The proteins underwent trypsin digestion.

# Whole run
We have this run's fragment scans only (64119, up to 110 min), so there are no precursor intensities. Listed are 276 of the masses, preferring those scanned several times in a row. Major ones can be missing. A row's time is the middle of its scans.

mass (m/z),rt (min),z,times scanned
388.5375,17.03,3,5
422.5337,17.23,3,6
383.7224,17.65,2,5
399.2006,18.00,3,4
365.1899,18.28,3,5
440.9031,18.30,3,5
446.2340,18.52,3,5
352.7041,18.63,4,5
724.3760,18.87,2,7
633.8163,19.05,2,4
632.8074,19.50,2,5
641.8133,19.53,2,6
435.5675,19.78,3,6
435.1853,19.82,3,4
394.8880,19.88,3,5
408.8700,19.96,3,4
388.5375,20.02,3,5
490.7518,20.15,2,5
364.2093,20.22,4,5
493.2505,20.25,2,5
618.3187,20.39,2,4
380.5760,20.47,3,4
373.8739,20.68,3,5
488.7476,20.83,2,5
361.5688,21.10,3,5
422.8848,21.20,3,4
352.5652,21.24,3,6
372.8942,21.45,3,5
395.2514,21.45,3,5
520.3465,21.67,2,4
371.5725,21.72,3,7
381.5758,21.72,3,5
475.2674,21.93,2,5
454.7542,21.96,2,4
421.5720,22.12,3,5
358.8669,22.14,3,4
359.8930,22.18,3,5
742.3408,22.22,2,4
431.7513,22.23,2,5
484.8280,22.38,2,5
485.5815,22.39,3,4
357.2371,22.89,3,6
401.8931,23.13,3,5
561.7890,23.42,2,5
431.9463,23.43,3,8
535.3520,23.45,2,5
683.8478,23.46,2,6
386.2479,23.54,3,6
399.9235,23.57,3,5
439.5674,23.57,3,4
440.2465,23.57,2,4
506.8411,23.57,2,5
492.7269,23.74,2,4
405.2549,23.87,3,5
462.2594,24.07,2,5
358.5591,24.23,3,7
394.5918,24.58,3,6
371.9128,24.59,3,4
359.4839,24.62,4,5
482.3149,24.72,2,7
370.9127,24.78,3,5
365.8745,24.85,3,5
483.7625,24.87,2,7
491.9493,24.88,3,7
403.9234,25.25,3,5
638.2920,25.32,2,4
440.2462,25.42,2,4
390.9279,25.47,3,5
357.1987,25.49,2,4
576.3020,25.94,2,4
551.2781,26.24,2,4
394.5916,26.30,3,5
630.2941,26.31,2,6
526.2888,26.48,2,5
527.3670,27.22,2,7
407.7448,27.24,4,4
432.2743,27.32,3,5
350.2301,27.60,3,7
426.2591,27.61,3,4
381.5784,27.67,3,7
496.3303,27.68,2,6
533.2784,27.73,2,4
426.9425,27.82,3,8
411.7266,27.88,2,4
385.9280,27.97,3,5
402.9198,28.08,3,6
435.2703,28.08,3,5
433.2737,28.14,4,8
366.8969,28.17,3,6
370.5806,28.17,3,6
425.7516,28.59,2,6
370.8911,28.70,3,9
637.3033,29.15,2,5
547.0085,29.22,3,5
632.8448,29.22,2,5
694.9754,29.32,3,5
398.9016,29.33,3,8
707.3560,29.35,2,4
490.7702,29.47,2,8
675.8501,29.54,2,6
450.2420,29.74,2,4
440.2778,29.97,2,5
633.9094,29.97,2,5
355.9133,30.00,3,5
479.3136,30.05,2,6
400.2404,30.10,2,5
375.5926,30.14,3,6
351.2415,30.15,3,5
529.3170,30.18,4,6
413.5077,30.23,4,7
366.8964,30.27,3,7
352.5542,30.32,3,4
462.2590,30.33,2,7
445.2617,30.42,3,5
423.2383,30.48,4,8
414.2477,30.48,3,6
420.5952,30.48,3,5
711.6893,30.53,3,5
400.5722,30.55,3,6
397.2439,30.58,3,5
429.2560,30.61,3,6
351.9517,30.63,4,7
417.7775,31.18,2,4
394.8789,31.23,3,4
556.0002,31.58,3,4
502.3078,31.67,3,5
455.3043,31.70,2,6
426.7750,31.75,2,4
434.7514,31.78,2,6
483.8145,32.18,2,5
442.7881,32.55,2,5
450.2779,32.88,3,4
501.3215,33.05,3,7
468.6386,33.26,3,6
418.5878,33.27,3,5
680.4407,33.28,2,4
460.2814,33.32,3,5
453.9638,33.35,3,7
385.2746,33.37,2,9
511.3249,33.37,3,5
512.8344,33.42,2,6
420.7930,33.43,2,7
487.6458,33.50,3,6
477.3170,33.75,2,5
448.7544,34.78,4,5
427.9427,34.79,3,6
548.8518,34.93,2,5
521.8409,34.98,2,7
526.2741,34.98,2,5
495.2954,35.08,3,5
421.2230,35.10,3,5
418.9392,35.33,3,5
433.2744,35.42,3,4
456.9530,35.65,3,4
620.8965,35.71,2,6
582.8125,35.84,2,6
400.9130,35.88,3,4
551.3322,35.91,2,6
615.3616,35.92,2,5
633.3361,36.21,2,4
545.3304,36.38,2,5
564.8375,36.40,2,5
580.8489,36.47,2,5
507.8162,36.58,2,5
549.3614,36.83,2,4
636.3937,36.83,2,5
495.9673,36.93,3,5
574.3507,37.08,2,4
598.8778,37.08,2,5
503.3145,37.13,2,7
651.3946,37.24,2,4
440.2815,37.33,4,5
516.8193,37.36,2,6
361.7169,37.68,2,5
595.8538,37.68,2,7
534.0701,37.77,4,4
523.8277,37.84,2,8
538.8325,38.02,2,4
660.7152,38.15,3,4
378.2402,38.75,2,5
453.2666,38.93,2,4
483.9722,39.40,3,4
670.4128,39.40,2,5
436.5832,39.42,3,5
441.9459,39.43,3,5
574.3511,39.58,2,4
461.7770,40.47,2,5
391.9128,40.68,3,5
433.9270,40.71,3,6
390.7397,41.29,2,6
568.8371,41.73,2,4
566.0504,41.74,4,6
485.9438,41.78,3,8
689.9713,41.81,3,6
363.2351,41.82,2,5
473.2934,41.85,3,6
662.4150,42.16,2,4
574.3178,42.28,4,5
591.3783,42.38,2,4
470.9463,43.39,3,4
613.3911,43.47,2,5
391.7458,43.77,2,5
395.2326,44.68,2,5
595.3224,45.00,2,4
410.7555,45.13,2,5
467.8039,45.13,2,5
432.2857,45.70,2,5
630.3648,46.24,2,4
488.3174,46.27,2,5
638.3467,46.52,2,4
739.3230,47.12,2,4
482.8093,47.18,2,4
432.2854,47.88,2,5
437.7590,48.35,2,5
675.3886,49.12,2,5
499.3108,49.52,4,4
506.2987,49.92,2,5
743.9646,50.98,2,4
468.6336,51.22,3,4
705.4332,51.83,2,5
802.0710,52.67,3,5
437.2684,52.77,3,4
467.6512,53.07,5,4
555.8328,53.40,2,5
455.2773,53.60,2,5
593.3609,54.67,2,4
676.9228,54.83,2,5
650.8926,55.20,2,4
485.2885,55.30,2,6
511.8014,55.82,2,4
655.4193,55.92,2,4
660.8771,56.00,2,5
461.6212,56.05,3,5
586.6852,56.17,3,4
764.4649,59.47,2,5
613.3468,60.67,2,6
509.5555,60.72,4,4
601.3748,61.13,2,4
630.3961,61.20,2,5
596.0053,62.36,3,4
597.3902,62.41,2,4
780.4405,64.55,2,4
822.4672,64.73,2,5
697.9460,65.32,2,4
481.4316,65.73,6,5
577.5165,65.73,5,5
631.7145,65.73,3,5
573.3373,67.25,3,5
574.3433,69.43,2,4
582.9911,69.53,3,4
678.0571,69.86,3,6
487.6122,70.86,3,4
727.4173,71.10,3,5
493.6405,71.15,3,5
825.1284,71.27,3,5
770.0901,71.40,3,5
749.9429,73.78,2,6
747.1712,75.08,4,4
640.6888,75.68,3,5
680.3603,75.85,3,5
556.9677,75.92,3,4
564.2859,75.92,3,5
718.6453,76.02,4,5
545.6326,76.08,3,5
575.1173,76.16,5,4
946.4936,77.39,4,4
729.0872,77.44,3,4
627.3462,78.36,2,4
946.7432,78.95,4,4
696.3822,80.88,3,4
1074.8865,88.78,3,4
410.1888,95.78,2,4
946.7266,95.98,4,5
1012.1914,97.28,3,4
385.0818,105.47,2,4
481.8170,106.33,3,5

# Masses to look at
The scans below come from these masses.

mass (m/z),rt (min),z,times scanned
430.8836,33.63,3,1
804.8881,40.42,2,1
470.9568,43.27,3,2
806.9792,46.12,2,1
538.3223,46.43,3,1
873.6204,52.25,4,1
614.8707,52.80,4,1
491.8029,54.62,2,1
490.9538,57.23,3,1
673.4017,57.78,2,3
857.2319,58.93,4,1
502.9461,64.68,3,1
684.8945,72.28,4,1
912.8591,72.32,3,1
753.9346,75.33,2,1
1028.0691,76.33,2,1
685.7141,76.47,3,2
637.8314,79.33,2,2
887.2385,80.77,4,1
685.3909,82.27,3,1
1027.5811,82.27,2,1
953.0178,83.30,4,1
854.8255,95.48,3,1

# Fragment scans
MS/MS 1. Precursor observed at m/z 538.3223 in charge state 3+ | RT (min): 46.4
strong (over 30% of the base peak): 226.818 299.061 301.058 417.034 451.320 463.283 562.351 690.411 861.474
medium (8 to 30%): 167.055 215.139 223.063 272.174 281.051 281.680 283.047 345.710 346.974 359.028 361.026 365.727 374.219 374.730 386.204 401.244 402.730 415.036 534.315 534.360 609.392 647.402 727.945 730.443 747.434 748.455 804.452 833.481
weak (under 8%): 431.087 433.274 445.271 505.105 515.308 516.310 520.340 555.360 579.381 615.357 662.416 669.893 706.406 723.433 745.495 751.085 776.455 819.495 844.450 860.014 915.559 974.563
Ions assigned: 451.320 y_1+ +K(tmtpro), 609.392 y_3+ +AS, 723.433 y_4+ +N, 433.274 b_2+ +(tmtpro)-AG, 534.315 b_3+ +T, 647.402 b_4+ +I, 748.455 b_5+ +T, 819.495 b_6+ +A, 520.340 y_2-H2O+, 706.406 y_4-NH3+, 776.455 y_5-H2O+, 516.310 b_3-H2O+, 730.443 b_5-H2O+
Putative peptide: (tmtpro)-AGTITAANASK(tmtpro)
Est. probability: 0.90

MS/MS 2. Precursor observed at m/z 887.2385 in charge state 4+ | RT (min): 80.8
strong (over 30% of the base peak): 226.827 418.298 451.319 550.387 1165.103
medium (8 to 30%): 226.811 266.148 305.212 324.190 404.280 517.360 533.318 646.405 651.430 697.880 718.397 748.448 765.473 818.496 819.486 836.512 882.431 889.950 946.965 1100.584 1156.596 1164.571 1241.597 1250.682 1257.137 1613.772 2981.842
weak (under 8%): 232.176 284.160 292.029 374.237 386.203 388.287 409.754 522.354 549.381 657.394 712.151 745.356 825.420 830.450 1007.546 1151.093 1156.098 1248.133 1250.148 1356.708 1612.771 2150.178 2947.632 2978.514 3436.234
Ions assigned: no assignments
Putative peptide: none found

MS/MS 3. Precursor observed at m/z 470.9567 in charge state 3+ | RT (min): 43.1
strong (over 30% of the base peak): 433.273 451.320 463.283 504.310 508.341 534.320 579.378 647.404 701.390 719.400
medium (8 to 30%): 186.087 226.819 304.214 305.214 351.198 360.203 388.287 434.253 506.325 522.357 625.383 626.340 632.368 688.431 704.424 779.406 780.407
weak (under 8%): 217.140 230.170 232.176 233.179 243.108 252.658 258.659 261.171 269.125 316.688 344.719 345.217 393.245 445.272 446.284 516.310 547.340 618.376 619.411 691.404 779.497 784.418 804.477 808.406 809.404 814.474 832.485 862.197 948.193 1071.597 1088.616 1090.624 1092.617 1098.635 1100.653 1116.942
Ions assigned: 451.320 y_1+ +K(tmtpro), 508.341 y_2+ +G, 579.378 y_3+ +A, 779.497 y_5+ +SL, 433.273 b_1+ +(tmtpro)-Q, 504.310 b_2+ +A, 632.368 b_3+ +Q, 719.400 b_4+ +S, 832.485 b_5+ +L, 445.272 y_6-H2O++, 701.390 b_4-H2O+, 814.474 b_5-H2O+, 691.404 a_4+, 305.214 tag ion
Putative peptide: (tmtpro)-QAQSLAGK(tmtpro)
Est. probability: 0.99

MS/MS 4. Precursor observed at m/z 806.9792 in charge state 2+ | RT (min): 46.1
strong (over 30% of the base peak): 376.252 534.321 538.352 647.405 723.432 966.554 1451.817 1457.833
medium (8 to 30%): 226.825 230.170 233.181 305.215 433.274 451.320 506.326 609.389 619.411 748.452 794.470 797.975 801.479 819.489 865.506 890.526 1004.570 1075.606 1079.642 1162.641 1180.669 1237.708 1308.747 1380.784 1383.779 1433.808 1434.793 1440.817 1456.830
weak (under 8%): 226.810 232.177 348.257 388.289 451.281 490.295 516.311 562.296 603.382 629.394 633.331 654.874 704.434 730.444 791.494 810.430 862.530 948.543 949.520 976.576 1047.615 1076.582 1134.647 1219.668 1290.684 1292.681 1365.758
The same neutral mass as scan 1, at another charge and at about the same time. The peaks in common include scan 1's b_2+, b_3+, b_4+, b_5+, b_6+, y_1+, y_3+ and y_4+.
Ions assigned: 451.320 y_1+ +K(tmtpro), 538.352 y_2+ +S, 609.389 y_3+ +A, 723.432 y_4+ +N, 794.470 y_5+ +A, 865.506 y_6+ +A, 966.554 y_7+ +T, 1079.642 y_8+ +I, 1237.708 y_10+ +GT, 376.252 b_1+ +(tmtpro)-A, 433.274 b_2+ +G, 534.321 b_3+ +T, 647.405 b_4+ +I, 748.452 b_5+ +T, 819.489 b_6+ +A, 890.526 b_7+ +A, 1004.570 b_8+ +N, 1075.606 b_9+ +A, 1162.641 b_10+ +S, 948.543 y_7-H2O+, 949.520 y_7-NH3+, 516.311 b_3-H2O+, 629.394 b_4-H2O+, 730.444 b_5-H2O+, 801.479 b_6-H2O+, 348.257 a_1+, 506.326 a_3+, 619.411 a_4+, 791.494 a_6+, 862.530 a_7+, 976.576 a_8+, 1047.615 a_9+, 1134.647 a_10+, 797.975 precursor-H2O++, 305.215 tag ion
Putative peptide: (tmtpro)-AGTITAANASK(tmtpro)
Est. probability: 0.99

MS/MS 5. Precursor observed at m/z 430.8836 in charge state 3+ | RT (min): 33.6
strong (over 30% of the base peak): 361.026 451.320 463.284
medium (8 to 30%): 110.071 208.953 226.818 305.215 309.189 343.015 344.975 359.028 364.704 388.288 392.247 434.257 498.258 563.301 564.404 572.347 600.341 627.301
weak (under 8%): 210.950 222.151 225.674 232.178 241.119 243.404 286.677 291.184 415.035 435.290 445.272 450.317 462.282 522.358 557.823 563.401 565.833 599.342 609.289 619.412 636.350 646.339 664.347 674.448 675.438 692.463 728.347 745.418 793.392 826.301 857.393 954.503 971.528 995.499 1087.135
Ions assigned: 498.258 y_3+ +WHR, 627.301 y_4+ +E, 728.347 y_5+ +T, 857.393 y_6+ +Q(deam), 434.257 b_1+ +(tmtpro)-E, 563.301 b_2+ +Q(deam), 664.347 b_3+ +T, 793.392 b_4+ +E, 241.119 y_3-NH3++, 609.289 y_4-H2O+, 646.339 b_3-H2O+, 636.350 a_3+, 110.071 immonium H, 305.215 tag ion
Putative peptide: (tmtpro)-EQ(deam)TEWHR
Est. probability: 0.95

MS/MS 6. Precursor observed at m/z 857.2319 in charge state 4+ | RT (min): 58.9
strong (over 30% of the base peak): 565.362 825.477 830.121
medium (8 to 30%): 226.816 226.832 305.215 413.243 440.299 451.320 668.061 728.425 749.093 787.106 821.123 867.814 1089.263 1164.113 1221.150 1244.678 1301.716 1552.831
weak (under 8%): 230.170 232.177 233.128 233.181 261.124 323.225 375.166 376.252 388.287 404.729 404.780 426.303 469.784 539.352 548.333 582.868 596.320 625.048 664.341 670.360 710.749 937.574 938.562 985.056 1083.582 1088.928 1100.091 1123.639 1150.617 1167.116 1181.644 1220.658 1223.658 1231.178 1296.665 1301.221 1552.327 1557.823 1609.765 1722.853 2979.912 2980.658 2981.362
Ions assigned: 451.320 y_1+ +K(tmtpro), 565.362 y_2+ +N, 728.425 y_3+ +Y, 825.477 y_4+ +P, 413.243 y_4++, 938.562 y_5+ +L, 469.784 y_5++, 1181.644 y_7+ +NE, 1296.665 y_8+ +D, 376.252 b_1+ +(tmtpro)-A, 404.780 b_2++ +K(tmtpro), 440.299 b_3++ +A, 539.352 b_5++ +PT, 582.868 b_6++ +S, 625.048 b_9+++ +FK(tmtpro)E, 668.061 b_10+++ +E, 710.749 b_11+++ +Q, 749.093 b_12+++ +D, 787.106 b_13+++ +N, 1244.678 b_14++ +E, 830.121 b_14+++, 1301.221 b_15++ +L, 867.814 b_15+++, 548.333 y_2-NH3+, 404.729 y_4-NH3++, 233.128 PY-CO internal, 261.124 PY internal, 375.166 PYN internal, 305.215 tag ion, 1301.716 b_15++ isotope
Putative peptide: (tmtpro)-AK(tmtpro)APTSFK(tmtpro)EEQDNELPYNK(tmtpro)
Est. probability: 0.99

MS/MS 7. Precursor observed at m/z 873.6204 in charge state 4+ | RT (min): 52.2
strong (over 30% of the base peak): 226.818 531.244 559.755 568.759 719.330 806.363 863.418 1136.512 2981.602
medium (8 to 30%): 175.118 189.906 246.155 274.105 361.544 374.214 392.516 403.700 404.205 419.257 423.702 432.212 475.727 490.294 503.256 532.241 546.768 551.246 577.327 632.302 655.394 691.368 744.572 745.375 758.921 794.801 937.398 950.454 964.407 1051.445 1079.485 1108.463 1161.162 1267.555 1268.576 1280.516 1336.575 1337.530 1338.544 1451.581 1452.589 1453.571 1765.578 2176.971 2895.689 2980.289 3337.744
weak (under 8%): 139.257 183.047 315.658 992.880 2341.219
Ions assigned: 175.118 y_1+ +R, 246.155 y_2+ +A, 374.214 y_3+ +Q, 503.256 y_4+ +E, 632.302 y_5+ +E, 719.330 y_6+ +S, 806.363 y_7+ +S, 937.398 y_8+ +M, 1051.445 y_9+ +N, 1108.463 y_10+ +G, 1280.516 y_12+ +GN(deam), 1337.530 y_13+ +G, 1451.581 y_14+ +N, 419.257 b_1+ +(tmtpro)-N, 490.294 b_2+ +A, 577.327 b_3+ +S, 691.368 b_4+ +N, 863.418 b_6+ +DG, 950.454 b_7+ +S, 1079.485 b_8+ +E, 1136.512 b_9+ +G, 1267.555 b_10+ +M, 274.105 GSE internal, 1338.544 y_13+ isotope, 1452.589 y_14+ isotope
Putative peptide: (tmtpro)-NASNDGSEGMLGAGTGMDANGGN(deam)GNMSSEEQAR
Est. probability: 0.90

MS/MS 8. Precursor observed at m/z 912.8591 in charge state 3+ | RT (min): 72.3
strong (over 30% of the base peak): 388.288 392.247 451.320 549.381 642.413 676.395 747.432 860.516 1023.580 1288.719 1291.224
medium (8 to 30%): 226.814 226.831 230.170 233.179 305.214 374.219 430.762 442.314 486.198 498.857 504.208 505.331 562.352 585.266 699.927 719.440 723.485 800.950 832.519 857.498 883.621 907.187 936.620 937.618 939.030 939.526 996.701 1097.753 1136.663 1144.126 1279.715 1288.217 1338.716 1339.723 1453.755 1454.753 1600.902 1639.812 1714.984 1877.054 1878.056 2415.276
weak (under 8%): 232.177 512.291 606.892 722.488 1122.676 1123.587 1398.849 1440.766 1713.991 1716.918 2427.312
Ions assigned: 451.320 y_1+ +K(tmtpro), 883.621 y_2+ +K(tmtpro), 442.314 y_2++, 996.701 y_3+ +I, 498.857 y_3++, 1097.753 y_4+ +T, 549.381 y_4++, 606.892 y_5++ +D, 642.413 y_6++ +A, 1398.849 y_7+ +D, 699.927 y_7++, 1600.902 y_9+ +SD, 800.950 y_9++, 1713.991 y_10+ +L, 857.498 y_10++, 1877.054 y_11+ +Y, 939.030 y_11++, 392.247 b_1+ +(tmtpro)-S, 505.331 b_2+ +L, 562.352 b_3+ +G, 676.395 b_4+ +N, 747.432 b_5+ +A, 860.516 b_6+ +I, 1023.580 b_7+ +Y, 1136.663 b_8+ +L, 1338.716 b_10+ +SD, 1453.755 b_11+ +D, 1639.812 b_13+ +AD, 719.440 a_5+, 832.519 a_6+, 907.187 precursor-NH3+++, 305.214 tag ion, 939.526 y_11++ isotope, 1339.723 b_10+ isotope, 1454.753 b_11+ isotope, 1714.984 y_10+ isotope, 1878.056 y_11+ isotope
Putative peptide: (tmtpro)-SLGNAIYLSDDADTIK(tmtpro)K(tmtpro)
Est. probability: 0.99

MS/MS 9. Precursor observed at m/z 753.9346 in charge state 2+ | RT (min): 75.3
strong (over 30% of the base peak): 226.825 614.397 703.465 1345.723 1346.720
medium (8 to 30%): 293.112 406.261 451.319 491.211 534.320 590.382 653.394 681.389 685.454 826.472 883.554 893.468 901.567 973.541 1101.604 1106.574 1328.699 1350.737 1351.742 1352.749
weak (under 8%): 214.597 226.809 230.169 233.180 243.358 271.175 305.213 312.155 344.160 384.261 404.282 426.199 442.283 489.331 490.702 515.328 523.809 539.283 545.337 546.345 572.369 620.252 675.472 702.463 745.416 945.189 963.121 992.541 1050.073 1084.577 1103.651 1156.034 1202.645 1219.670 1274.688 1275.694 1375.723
Ions assigned: 515.328 y_4+, 614.397 y_5+ +V, 826.472 y_7+ +PD, 973.541 y_8+ +F, 1101.604 y_9+ +Q, 406.261 b_1+ +(tmtpro)-T, 534.320 b_2+ +Q, 681.389 b_3+ +F, 893.468 b_5+ +PD, 992.541 b_6+ +V, 1106.574 b_7+ +N, 1219.670 b_8+ +I, 271.175 y_2-NH3+, 384.261 y_3-NH3+, 1084.577 y_9-NH3+, 1202.645 b_8-NH3+, 653.394 a_3+, 745.416 precursor-NH3++, 312.155 PDV internal, 426.199 PDVN internal, 539.283 PDVNI internal, 305.213 tag ion
Putative peptide: (tmtpro)-TQFPDVNILR
Est. probability: 0.99

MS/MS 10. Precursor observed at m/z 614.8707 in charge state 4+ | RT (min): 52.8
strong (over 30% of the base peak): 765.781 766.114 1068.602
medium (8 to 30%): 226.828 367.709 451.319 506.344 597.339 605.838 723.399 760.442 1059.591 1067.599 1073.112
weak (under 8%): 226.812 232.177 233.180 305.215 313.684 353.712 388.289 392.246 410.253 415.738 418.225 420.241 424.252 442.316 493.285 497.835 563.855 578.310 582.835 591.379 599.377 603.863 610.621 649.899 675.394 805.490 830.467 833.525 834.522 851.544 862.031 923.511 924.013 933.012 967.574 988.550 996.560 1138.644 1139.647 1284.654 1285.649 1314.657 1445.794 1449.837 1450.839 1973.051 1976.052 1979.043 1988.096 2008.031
Ions assigned: 451.319 y_1+ +K(tmtpro), 442.316 y_2++ +K(tmtpro), 506.344 y_3++ +Q, 563.855 y_4++ +D, 599.377 y_5++ +A, 649.899 y_6++ +T, 805.490 y_9++ +PTL, 862.031 y_10++ +L, 392.246 b_1+ +(tmtpro)-S, 578.310 b_3+ +GE, 367.709 b_4++ +R, 424.252 b_5++ +L, 1445.794 b_11+, 723.399 b_11++, 497.835 y_3-NH3++, 830.467 b_5-NH3+, 415.738 b_5-NH3++, 305.215 tag ion
Putative peptide: (tmtpro)-SGERLPTLTADQK(tmtpro)K(tmtpro)
Est. probability: 0.99

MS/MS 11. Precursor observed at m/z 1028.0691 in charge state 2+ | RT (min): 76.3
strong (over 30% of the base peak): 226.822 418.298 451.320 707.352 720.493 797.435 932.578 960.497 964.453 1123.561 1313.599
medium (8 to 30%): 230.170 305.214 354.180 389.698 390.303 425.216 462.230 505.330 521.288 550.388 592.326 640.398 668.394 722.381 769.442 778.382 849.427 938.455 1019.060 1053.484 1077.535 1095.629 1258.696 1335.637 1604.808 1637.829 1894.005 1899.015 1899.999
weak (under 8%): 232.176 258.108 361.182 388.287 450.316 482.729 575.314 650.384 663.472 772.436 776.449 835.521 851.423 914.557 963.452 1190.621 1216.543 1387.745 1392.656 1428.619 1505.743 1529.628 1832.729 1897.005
Ions assigned: 451.320 y_1+ +K(tmtpro), 550.388 y_2+ +V, 663.472 y_3+ +L, 720.493 y_4+ +G, 835.521 y_5+ +D, 932.578 y_6+ +P, 1095.629 y_7+ +Y, 1258.696 y_8+ +Y, 1387.745 y_9+ +E, 1637.829 y_11+ +SY, 418.298 b_1+ +(tmtpro)-I, 505.330 b_2+ +S, 668.394 b_3+ +Y, 797.435 b_4+ +E, 960.497 b_5+ +Y, 1123.561 b_6+ +Y, 1335.637 b_8+ +PD, 1392.656 b_9+ +G, 1505.743 b_10+ +L, 1604.808 b_11+ +V, 914.557 y_6-H2O+, 650.384 b_3-H2O+, 390.303 a_1+, 640.398 a_3+, 769.442 a_4+, 1019.060 precursor-H2O++, 305.214 tag ion
Putative peptide: (tmtpro)-ISYEYYPDGLVK(tmtpro)
Est. probability: 0.99

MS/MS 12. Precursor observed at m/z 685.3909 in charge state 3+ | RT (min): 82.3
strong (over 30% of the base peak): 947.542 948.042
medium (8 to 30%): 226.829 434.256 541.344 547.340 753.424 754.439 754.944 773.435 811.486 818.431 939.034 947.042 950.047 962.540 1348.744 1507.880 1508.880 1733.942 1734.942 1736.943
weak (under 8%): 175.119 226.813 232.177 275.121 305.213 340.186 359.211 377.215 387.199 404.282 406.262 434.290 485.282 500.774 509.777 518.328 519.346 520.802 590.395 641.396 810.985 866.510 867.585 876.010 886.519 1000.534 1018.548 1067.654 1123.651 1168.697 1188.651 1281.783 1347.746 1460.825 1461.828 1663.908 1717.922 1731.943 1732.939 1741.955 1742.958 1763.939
Ions assigned: 175.119 y_1+ +R, 541.344 y_5+, 753.424 y_7+ +PD, 377.215 y_7++, 866.510 y_8+ +L, 1123.651 y_11+ +SVA, 404.282 b_1+ +(tmtpro)-V, 518.328 b_2+ +N, 818.431 b_6+, 1018.548 b_8+ +LS, 1188.651 b_10+ +VA, 1000.534 b_8-H2O+, 305.213 tag ion
Putative peptide: (tmtpro)-VNAGGDLSVALPDGLVPR
Est. probability: 0.90
Apparently also in the isolation window: (tmtpro)-ELPELTAEFIK(tmtpro)R, charge 3, m/z 685.41; its peaks: 547.340 b_2+, 773.435 b_4+, 886.519 b_5+, 1067.654 y_6+, 1168.697 y_7+, 1281.783 y_8+, 1507.880 y_10+

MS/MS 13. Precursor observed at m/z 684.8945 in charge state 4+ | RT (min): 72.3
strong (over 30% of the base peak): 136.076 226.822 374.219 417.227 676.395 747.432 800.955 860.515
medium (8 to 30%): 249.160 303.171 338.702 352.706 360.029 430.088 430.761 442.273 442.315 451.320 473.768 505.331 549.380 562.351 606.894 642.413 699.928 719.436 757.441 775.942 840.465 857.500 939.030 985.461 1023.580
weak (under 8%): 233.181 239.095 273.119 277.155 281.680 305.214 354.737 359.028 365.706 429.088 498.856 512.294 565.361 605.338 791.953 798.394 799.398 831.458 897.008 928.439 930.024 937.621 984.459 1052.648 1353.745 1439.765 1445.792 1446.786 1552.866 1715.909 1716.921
Same neutral mass as scan 8, in a different charge state and at about the same time. The peaks in common include that scan's y_3++, y_4++, y_5++, y_6++, y_7++, y_9++, y_10++ and y_11++.
Ions assigned: 451.320 y_1+ +K(tmtpro), 442.315 y_2++ +K(tmtpro), 498.856 y_3++ +I, 549.380 y_4++ +T, 606.894 y_5++ +D, 642.413 y_6++ +A, 699.928 y_7++ +D, 757.441 y_8++ +D, 800.955 y_9++ +S, 857.500 y_10++ +L, 939.030 y_11++ +Y, 505.331 b_2+ +(tmtpro)-SL, 562.351 b_3+ +G, 676.395 b_4+ +N, 747.432 b_5+ +A, 860.515 b_6+ +I, 1023.580 b_7+ +Y, 791.953 y_9-H2O++, 930.024 y_11-H2O++, 719.436 a_5+, 249.160 IY-CO internal, 277.155 IY internal, 136.076 immonium Y, 305.214 tag ion
Putative peptide: (tmtpro)-SLGNAIYLSDDADTIK(tmtpro)K(tmtpro)
Est. probability: 0.99

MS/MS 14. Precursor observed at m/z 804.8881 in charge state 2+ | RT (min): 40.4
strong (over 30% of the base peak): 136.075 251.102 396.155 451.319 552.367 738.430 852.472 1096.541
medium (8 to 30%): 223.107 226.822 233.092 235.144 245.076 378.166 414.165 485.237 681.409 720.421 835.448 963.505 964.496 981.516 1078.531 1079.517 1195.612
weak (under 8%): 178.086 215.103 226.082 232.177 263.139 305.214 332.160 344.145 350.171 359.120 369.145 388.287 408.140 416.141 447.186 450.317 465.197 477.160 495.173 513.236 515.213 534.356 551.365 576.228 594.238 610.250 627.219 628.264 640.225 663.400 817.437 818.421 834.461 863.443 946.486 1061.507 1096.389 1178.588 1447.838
Ions assigned: 451.319 y_1+ +K(tmtpro), 552.367 y_2+ +T, 681.409 y_3+ +E, 738.430 y_4+ +G, 852.472 y_5+ +N, 981.516 y_6+ +E, 1096.541 y_7+ +D, 1195.612 y_8+ +V, 251.102 b_2+ +YS, 414.165 b_3+ +Y, 513.236 b_4+ +V, 628.264 b_5+ +D, 534.356 y_2-H2O+, 663.400 y_3-H2O+, 720.421 y_4-H2O+, 834.461 y_5-H2O+, 835.448 y_5-NH3+, 963.505 y_6-H2O+, 964.496 y_6-NH3+, 1078.531 y_7-H2O+, 1079.517 y_7-NH3+, 1178.588 y_8-NH3+, 233.092 b_2-H2O+, 396.155 b_3-H2O+, 610.250 b_5-H2O+, 223.107 a_2+, 485.237 a_4+, 215.103 VD internal, 235.144 YV-CO internal, 245.076 DE internal, 263.139 YV internal, 332.160 SYV-H2O internal, 344.145 VDE internal, 350.171 SYV internal, 359.120 DEN internal, 378.166 YVD internal, 416.141 DENG internal, 465.197 SYVD internal, 136.075 immonium Y, 305.214 tag ion
Putative peptide: YSYVDENGETK(tmtpro)
Est. probability: 0.99

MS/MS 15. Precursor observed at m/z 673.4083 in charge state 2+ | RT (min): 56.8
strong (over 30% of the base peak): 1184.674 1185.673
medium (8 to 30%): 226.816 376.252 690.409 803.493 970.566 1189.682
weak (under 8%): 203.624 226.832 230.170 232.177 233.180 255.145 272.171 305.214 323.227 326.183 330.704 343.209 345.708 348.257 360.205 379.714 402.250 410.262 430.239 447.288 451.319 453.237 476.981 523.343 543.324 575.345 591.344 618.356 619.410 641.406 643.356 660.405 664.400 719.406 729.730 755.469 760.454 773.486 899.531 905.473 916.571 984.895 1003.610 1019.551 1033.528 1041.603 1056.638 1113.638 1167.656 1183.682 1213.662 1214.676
Ions assigned: 272.171 y_2+ +PR, 343.209 y_3+ +A, 430.239 y_4+ +S, 543.324 y_5+ +I, 899.531 y_9+, 970.566 y_10+ +A, 376.252 b_1+ +(tmtpro)-A, 447.288 b_2+ +A, 591.344 b_4+ +GS, 690.409 b_5+ +V, 803.493 b_6+ +L, 916.571 b_7+ +I, 1003.610 b_8+ +S, 255.145 y_2-NH3+, 326.183 y_3-NH3+, 1056.638 b_9-H2O+, 348.257 a_1+, 664.400 precursor-H2O++, 305.214 tag ion
Putative peptide: (tmtpro)-AAGSVLISAPR
Est. probability: 0.99

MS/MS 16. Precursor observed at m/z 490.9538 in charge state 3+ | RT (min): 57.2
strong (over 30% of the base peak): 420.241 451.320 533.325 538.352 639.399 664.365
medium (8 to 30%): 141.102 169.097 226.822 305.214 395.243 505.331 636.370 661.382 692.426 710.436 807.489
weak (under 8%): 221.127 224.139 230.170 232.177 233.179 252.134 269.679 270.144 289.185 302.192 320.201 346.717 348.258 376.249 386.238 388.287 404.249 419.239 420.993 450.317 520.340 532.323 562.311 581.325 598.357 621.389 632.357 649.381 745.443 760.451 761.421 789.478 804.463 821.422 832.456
Ions assigned: 451.320 y_1+ +K(tmtpro), 538.352 y_2+ +S, 269.679 y_2++, 639.399 y_3+ +T, 320.201 y_3++, 710.436 y_4+ +A, 807.489 y_5+ +P, 404.249 y_5++, 420.241 b_1+ +(tmtpro)-D, 533.325 b_2+ +L, 664.365 b_3+ +M, 761.421 b_4+ +P, 832.456 b_5+ +A, 520.340 y_2-H2O+, 621.389 y_3-H2O+, 692.426 y_4-H2O+, 346.717 y_4-H2O++, 789.478 y_5-H2O+, 395.243 y_5-H2O++, 505.331 a_2+, 636.370 a_3+, 804.463 a_5+, 141.102 PA-CO internal, 169.097 PA internal, 252.134 PAT-H2O internal, 270.144 PAT internal, 305.214 tag ion
Putative peptide: (tmtpro)-DLMPATSK(tmtpro)
Est. probability: 0.99

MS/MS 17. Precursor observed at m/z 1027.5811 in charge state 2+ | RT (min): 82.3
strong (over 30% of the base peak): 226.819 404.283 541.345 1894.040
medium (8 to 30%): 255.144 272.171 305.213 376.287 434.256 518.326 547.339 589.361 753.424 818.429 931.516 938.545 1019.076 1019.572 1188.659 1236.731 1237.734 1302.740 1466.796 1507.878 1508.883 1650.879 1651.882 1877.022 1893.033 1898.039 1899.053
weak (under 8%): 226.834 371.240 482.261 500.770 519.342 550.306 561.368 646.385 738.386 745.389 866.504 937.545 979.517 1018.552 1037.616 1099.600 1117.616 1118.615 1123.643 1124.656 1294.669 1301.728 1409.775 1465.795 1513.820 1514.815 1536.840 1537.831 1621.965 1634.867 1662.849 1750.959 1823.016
Same neutral mass as scan 12, at another charge and at about the same time. The peaks in common include scan 12's b_2+, b_6+, b_8+, b_10+, y_5+, y_7+, y_8+ and y_11+.
Ions assigned: 272.171 y_2+ +PR, 371.240 y_3+ +V, 541.345 y_5+ +GL, 753.424 y_7+ +PD, 866.504 y_8+ +L, 937.545 y_9+ +A, 1123.643 y_11+ +SV, 1236.731 y_12+ +L, 1465.795 y_15+ +GGD, 1536.840 y_16+ +A, 1650.879 y_17+ +N, 404.283 b_1+ +(tmtpro)-V, 518.326 b_2+ +N, 589.361 b_3+ +A, 646.385 b_4+ +G, 818.429 b_6+ +GD, 931.516 b_7+ +L, 1018.552 b_8+ +S, 1117.616 b_9+ +V, 1188.659 b_10+ +A, 1301.728 b_11+ +L, 1513.820 b_13+ +PD, 255.144 y_2-NH3+, 1019.572 y_10-NH3+, 1099.600 b_9-H2O+, 376.287 a_1+, 561.368 a_3+, 1019.076 precursor-NH3++, 482.261 PDGLV internal, 305.213 tag ion, 1118.615 b_9+ isotope, 1124.656 y_11+ isotope, 1237.734 y_12+ isotope, 1302.740 b_11+ isotope, 1514.815 b_13+ isotope, 1537.831 y_16+ isotope
Putative peptide: (tmtpro)-VNAGGDLSVALPDGLVPR
Est. probability: 0.99

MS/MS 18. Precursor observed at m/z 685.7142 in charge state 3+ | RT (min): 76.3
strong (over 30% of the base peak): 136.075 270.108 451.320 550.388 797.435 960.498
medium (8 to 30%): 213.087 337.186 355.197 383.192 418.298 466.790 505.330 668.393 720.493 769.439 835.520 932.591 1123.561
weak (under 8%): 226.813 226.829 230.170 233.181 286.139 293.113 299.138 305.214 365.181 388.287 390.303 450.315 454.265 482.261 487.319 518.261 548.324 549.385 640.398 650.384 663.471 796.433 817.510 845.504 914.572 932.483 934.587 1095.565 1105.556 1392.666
The same neutral mass as scan 11, in a different charge state and at about the same time. Shared peaks include that scan's b_5+, b_6+, b_9+, y_1+, y_2+, y_3+, y_4+ and y_5+.
Ions assigned: 451.320 y_1+ +K(tmtpro), 550.388 y_2+ +V, 663.471 y_3+ +L, 720.493 y_4+ +G, 835.520 y_5+ +D, 466.790 y_6++ +P, 548.324 y_7++ +Y, 418.298 b_1+ +(tmtpro)-I, 505.330 b_2+ +S, 668.393 b_3+ +Y, 797.435 b_4+ +E, 960.498 b_5+ +Y, 1123.561 b_6+ +Y, 1392.666 b_9+ +PDG, 817.510 y_5-H2O+, 487.319 b_2-H2O+, 650.384 b_3-H2O+, 1105.556 b_6-H2O+, 390.303 a_1+, 640.398 a_3+, 769.439 a_4+, 1095.565 a_6+, 213.087 PD internal, 270.108 PDG internal, 286.139 DGL internal, 293.113 YE internal, 383.192 PDGL internal, 482.261 PDGLV internal, 136.075 immonium Y, 305.214 tag ion
Putative peptide: (tmtpro)-ISYEYYPDGLVK(tmtpro)
Est. probability: 0.99

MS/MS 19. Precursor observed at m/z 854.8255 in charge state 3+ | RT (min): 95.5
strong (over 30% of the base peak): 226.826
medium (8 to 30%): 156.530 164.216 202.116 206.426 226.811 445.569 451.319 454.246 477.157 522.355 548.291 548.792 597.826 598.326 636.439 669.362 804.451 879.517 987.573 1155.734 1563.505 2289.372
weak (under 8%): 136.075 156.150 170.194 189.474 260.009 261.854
Ions assigned: no assignments
Putative peptide: not identified

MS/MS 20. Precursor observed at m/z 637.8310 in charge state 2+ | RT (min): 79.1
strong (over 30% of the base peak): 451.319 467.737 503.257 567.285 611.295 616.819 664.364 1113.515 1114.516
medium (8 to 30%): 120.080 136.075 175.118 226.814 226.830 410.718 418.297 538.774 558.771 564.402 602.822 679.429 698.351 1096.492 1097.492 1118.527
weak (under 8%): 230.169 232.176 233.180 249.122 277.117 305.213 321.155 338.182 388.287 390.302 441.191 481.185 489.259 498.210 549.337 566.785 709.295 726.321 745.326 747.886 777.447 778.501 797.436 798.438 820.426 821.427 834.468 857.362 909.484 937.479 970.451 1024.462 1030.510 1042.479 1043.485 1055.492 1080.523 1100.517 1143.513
Ions assigned: 175.118 y_1+ +R, 338.182 y_2+ +Y, 441.191 y_3+ +C, 498.210 y_4+ +G, 611.295 y_5+ +L, 726.321 y_6+ +D, 857.362 y_7+ +M, 418.297 b_1+ +(tmtpro)-L, 549.337 b_2+ +M, 664.364 b_3+ +D, 777.447 b_4+ +L, 834.468 b_5+ +G, 937.479 b_6+ +C, 321.155 y_2-NH3+, 481.185 y_4-NH3+, 709.295 y_6-NH3+, 390.302 a_1+, 909.484 a_6+, 136.075 immonium Y, 305.213 tag ion
Putative peptide: (tmtpro)-LMDLGCYR
Est. probability: 0.99

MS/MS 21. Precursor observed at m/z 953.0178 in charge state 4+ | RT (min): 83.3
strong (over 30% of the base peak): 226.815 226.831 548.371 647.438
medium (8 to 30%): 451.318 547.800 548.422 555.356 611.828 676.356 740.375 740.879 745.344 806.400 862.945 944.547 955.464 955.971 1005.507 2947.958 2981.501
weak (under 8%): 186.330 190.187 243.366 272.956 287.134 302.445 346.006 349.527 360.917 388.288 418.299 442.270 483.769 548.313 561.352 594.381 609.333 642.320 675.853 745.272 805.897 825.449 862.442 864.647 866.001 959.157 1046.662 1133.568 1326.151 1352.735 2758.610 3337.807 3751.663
Ions assigned: 451.318 y_1+ +K(tmtpro), 548.371 y_2+ +P, 647.438 y_3+ +V, 1046.662 y_7+, 442.270 b_1+ +(tmtpro)-H, 555.356 b_2+ +I, 483.769 b_7++, 547.800 b_8++ +Q, 611.828 b_9++ +Q, 675.853 b_10++ +Q, 740.375 b_11++ +E, 805.897 b_12++ +M, 862.442 b_13++ +L, 955.464 b_15++ +N(deam)A, 287.134 AQS internal, 676.356 b_10++ isotope, 740.879 b_11++ isotope, 955.971 b_15++ isotope
Putative peptide: (tmtpro)-HIGPDAAQQQEMLN(deam)AVGAQSLNALTGQIVPK(tmtpro)
Est. probability: 0.60
Close rivals: (tmtpro)-HIGPDAAQQQEMLNAVGAQSLN(deam)ALTGQIVPK(tmtpro) [0.15]; (tmtpro)-HIGPDAAQQQEMLNAVGAQ(deam)SLNALTGQIVPK(tmtpro) [0.05]
The fragments leave the site open.

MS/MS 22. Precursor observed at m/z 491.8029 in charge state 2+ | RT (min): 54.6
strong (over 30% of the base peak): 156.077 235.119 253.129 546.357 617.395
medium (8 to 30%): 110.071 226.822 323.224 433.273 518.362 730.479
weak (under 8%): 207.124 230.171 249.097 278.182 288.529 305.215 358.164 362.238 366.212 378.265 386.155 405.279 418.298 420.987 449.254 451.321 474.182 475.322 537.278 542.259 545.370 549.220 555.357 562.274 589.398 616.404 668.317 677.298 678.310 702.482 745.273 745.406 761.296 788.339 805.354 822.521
Ions assigned: 156.077 y_1+ +H, 253.129 y_2+ +P, 366.212 y_3+ +L, 362.238 b_1+ +(tmtpro)-G, 433.273 b_2+ +A, 546.357 b_3+ +I, 617.395 b_4+ +A, 730.479 b_5+ +L, 235.119 y_2-H2O+, 405.279 a_2+, 518.362 a_3+, 589.398 a_4+, 702.482 a_5+, 110.071 immonium H, 305.215 tag ion
Putative peptide: (tmtpro)-GAIALPH
Est. probability: 0.99

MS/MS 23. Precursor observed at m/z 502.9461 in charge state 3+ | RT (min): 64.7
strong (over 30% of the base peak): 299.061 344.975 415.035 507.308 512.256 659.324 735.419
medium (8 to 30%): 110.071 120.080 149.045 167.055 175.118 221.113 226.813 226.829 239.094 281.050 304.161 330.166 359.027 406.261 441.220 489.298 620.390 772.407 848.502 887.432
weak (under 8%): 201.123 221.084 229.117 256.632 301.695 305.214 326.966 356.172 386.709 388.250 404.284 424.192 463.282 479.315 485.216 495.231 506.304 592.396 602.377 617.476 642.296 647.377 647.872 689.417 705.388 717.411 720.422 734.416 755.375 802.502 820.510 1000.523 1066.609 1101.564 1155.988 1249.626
Ions assigned: 175.118 y_1+ +R, 304.161 y_2+ +E, 441.220 y_3+ +H, 221.113 y_3++, 512.256 y_4+ +A, 256.632 y_4++, 659.324 y_5+ +F, 330.166 y_5++, 772.407 y_6+ +L, 386.709 y_6++, 887.432 y_7+ +D, 1000.523 y_8+ +L, 1101.564 y_9+ +T, 406.261 b_1+ +(tmtpro)-T, 507.308 b_2+ +T, 620.390 b_3+ +L, 735.419 b_4+ +D, 848.502 b_5+ +L, 1066.609 b_7+ +FA, 424.192 y_3-NH3+, 495.231 y_4-NH3+, 642.296 y_5-NH3+, 755.375 y_6-NH3+, 489.298 b_2-H2O+, 602.377 b_3-H2O+, 717.411 b_4-H2O+, 479.315 a_2+, 592.396 a_3+, 820.510 a_5+, 201.123 LD-CO internal, 229.117 LD internal, 356.172 FAH internal, 485.216 FAHE internal, 110.071 immonium H, 120.080 immonium F, 305.214 tag ion
Putative peptide: (tmtpro)-TTLDLFAHER
Est. probability: 0.99

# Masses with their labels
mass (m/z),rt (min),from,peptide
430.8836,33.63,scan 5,(tmtpro)-EQ(deam)TEWHR
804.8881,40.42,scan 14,YSYVDENGETK(tmtpro)
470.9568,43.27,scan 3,(tmtpro)-QAQSLAGK(tmtpro)
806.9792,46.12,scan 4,(tmtpro)-AGTITAANASK(tmtpro)
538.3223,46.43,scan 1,(tmtpro)-AGTITAANASK(tmtpro)
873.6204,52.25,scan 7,(tmtpro)-NASNDGSEGMLGAGTGMDANGGN(deam)GNMSSEEQAR
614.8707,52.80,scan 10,(tmtpro)-SGERLPTLTADQK(tmtpro)K(tmtpro)
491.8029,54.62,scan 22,(tmtpro)-GAIALPH
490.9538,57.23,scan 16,(tmtpro)-DLMPATSK(tmtpro)
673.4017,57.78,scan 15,(tmtpro)-AAGSVLISAPR
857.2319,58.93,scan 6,(tmtpro)-AK(tmtpro)APTSFK(tmtpro)EEQDNELPYNK(tmtpro)
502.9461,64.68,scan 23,(tmtpro)-TTLDLFAHER
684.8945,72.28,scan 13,(tmtpro)-SLGNAIYLSDDADTIK(tmtpro)K(tmtpro)
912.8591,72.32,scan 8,(tmtpro)-SLGNAIYLSDDADTIK(tmtpro)K(tmtpro)
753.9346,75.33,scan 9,(tmtpro)-TQFPDVNILR
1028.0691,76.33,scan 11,(tmtpro)-ISYEYYPDGLVK(tmtpro)
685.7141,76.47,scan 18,(tmtpro)-ISYEYYPDGLVK(tmtpro)
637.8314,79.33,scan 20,(tmtpro)-LMDLGCYR
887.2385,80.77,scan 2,not assigned
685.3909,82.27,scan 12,(tmtpro)-VNAGGDLSVALPDGLVPR
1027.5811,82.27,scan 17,(tmtpro)-VNAGGDLSVALPDGLVPR
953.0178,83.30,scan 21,(tmtpro)-HIGPDAAQQQEMLN(deam)AVGAQSLNALTGQIVPK(tmtpro) (uncertain)
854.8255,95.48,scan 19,not assigned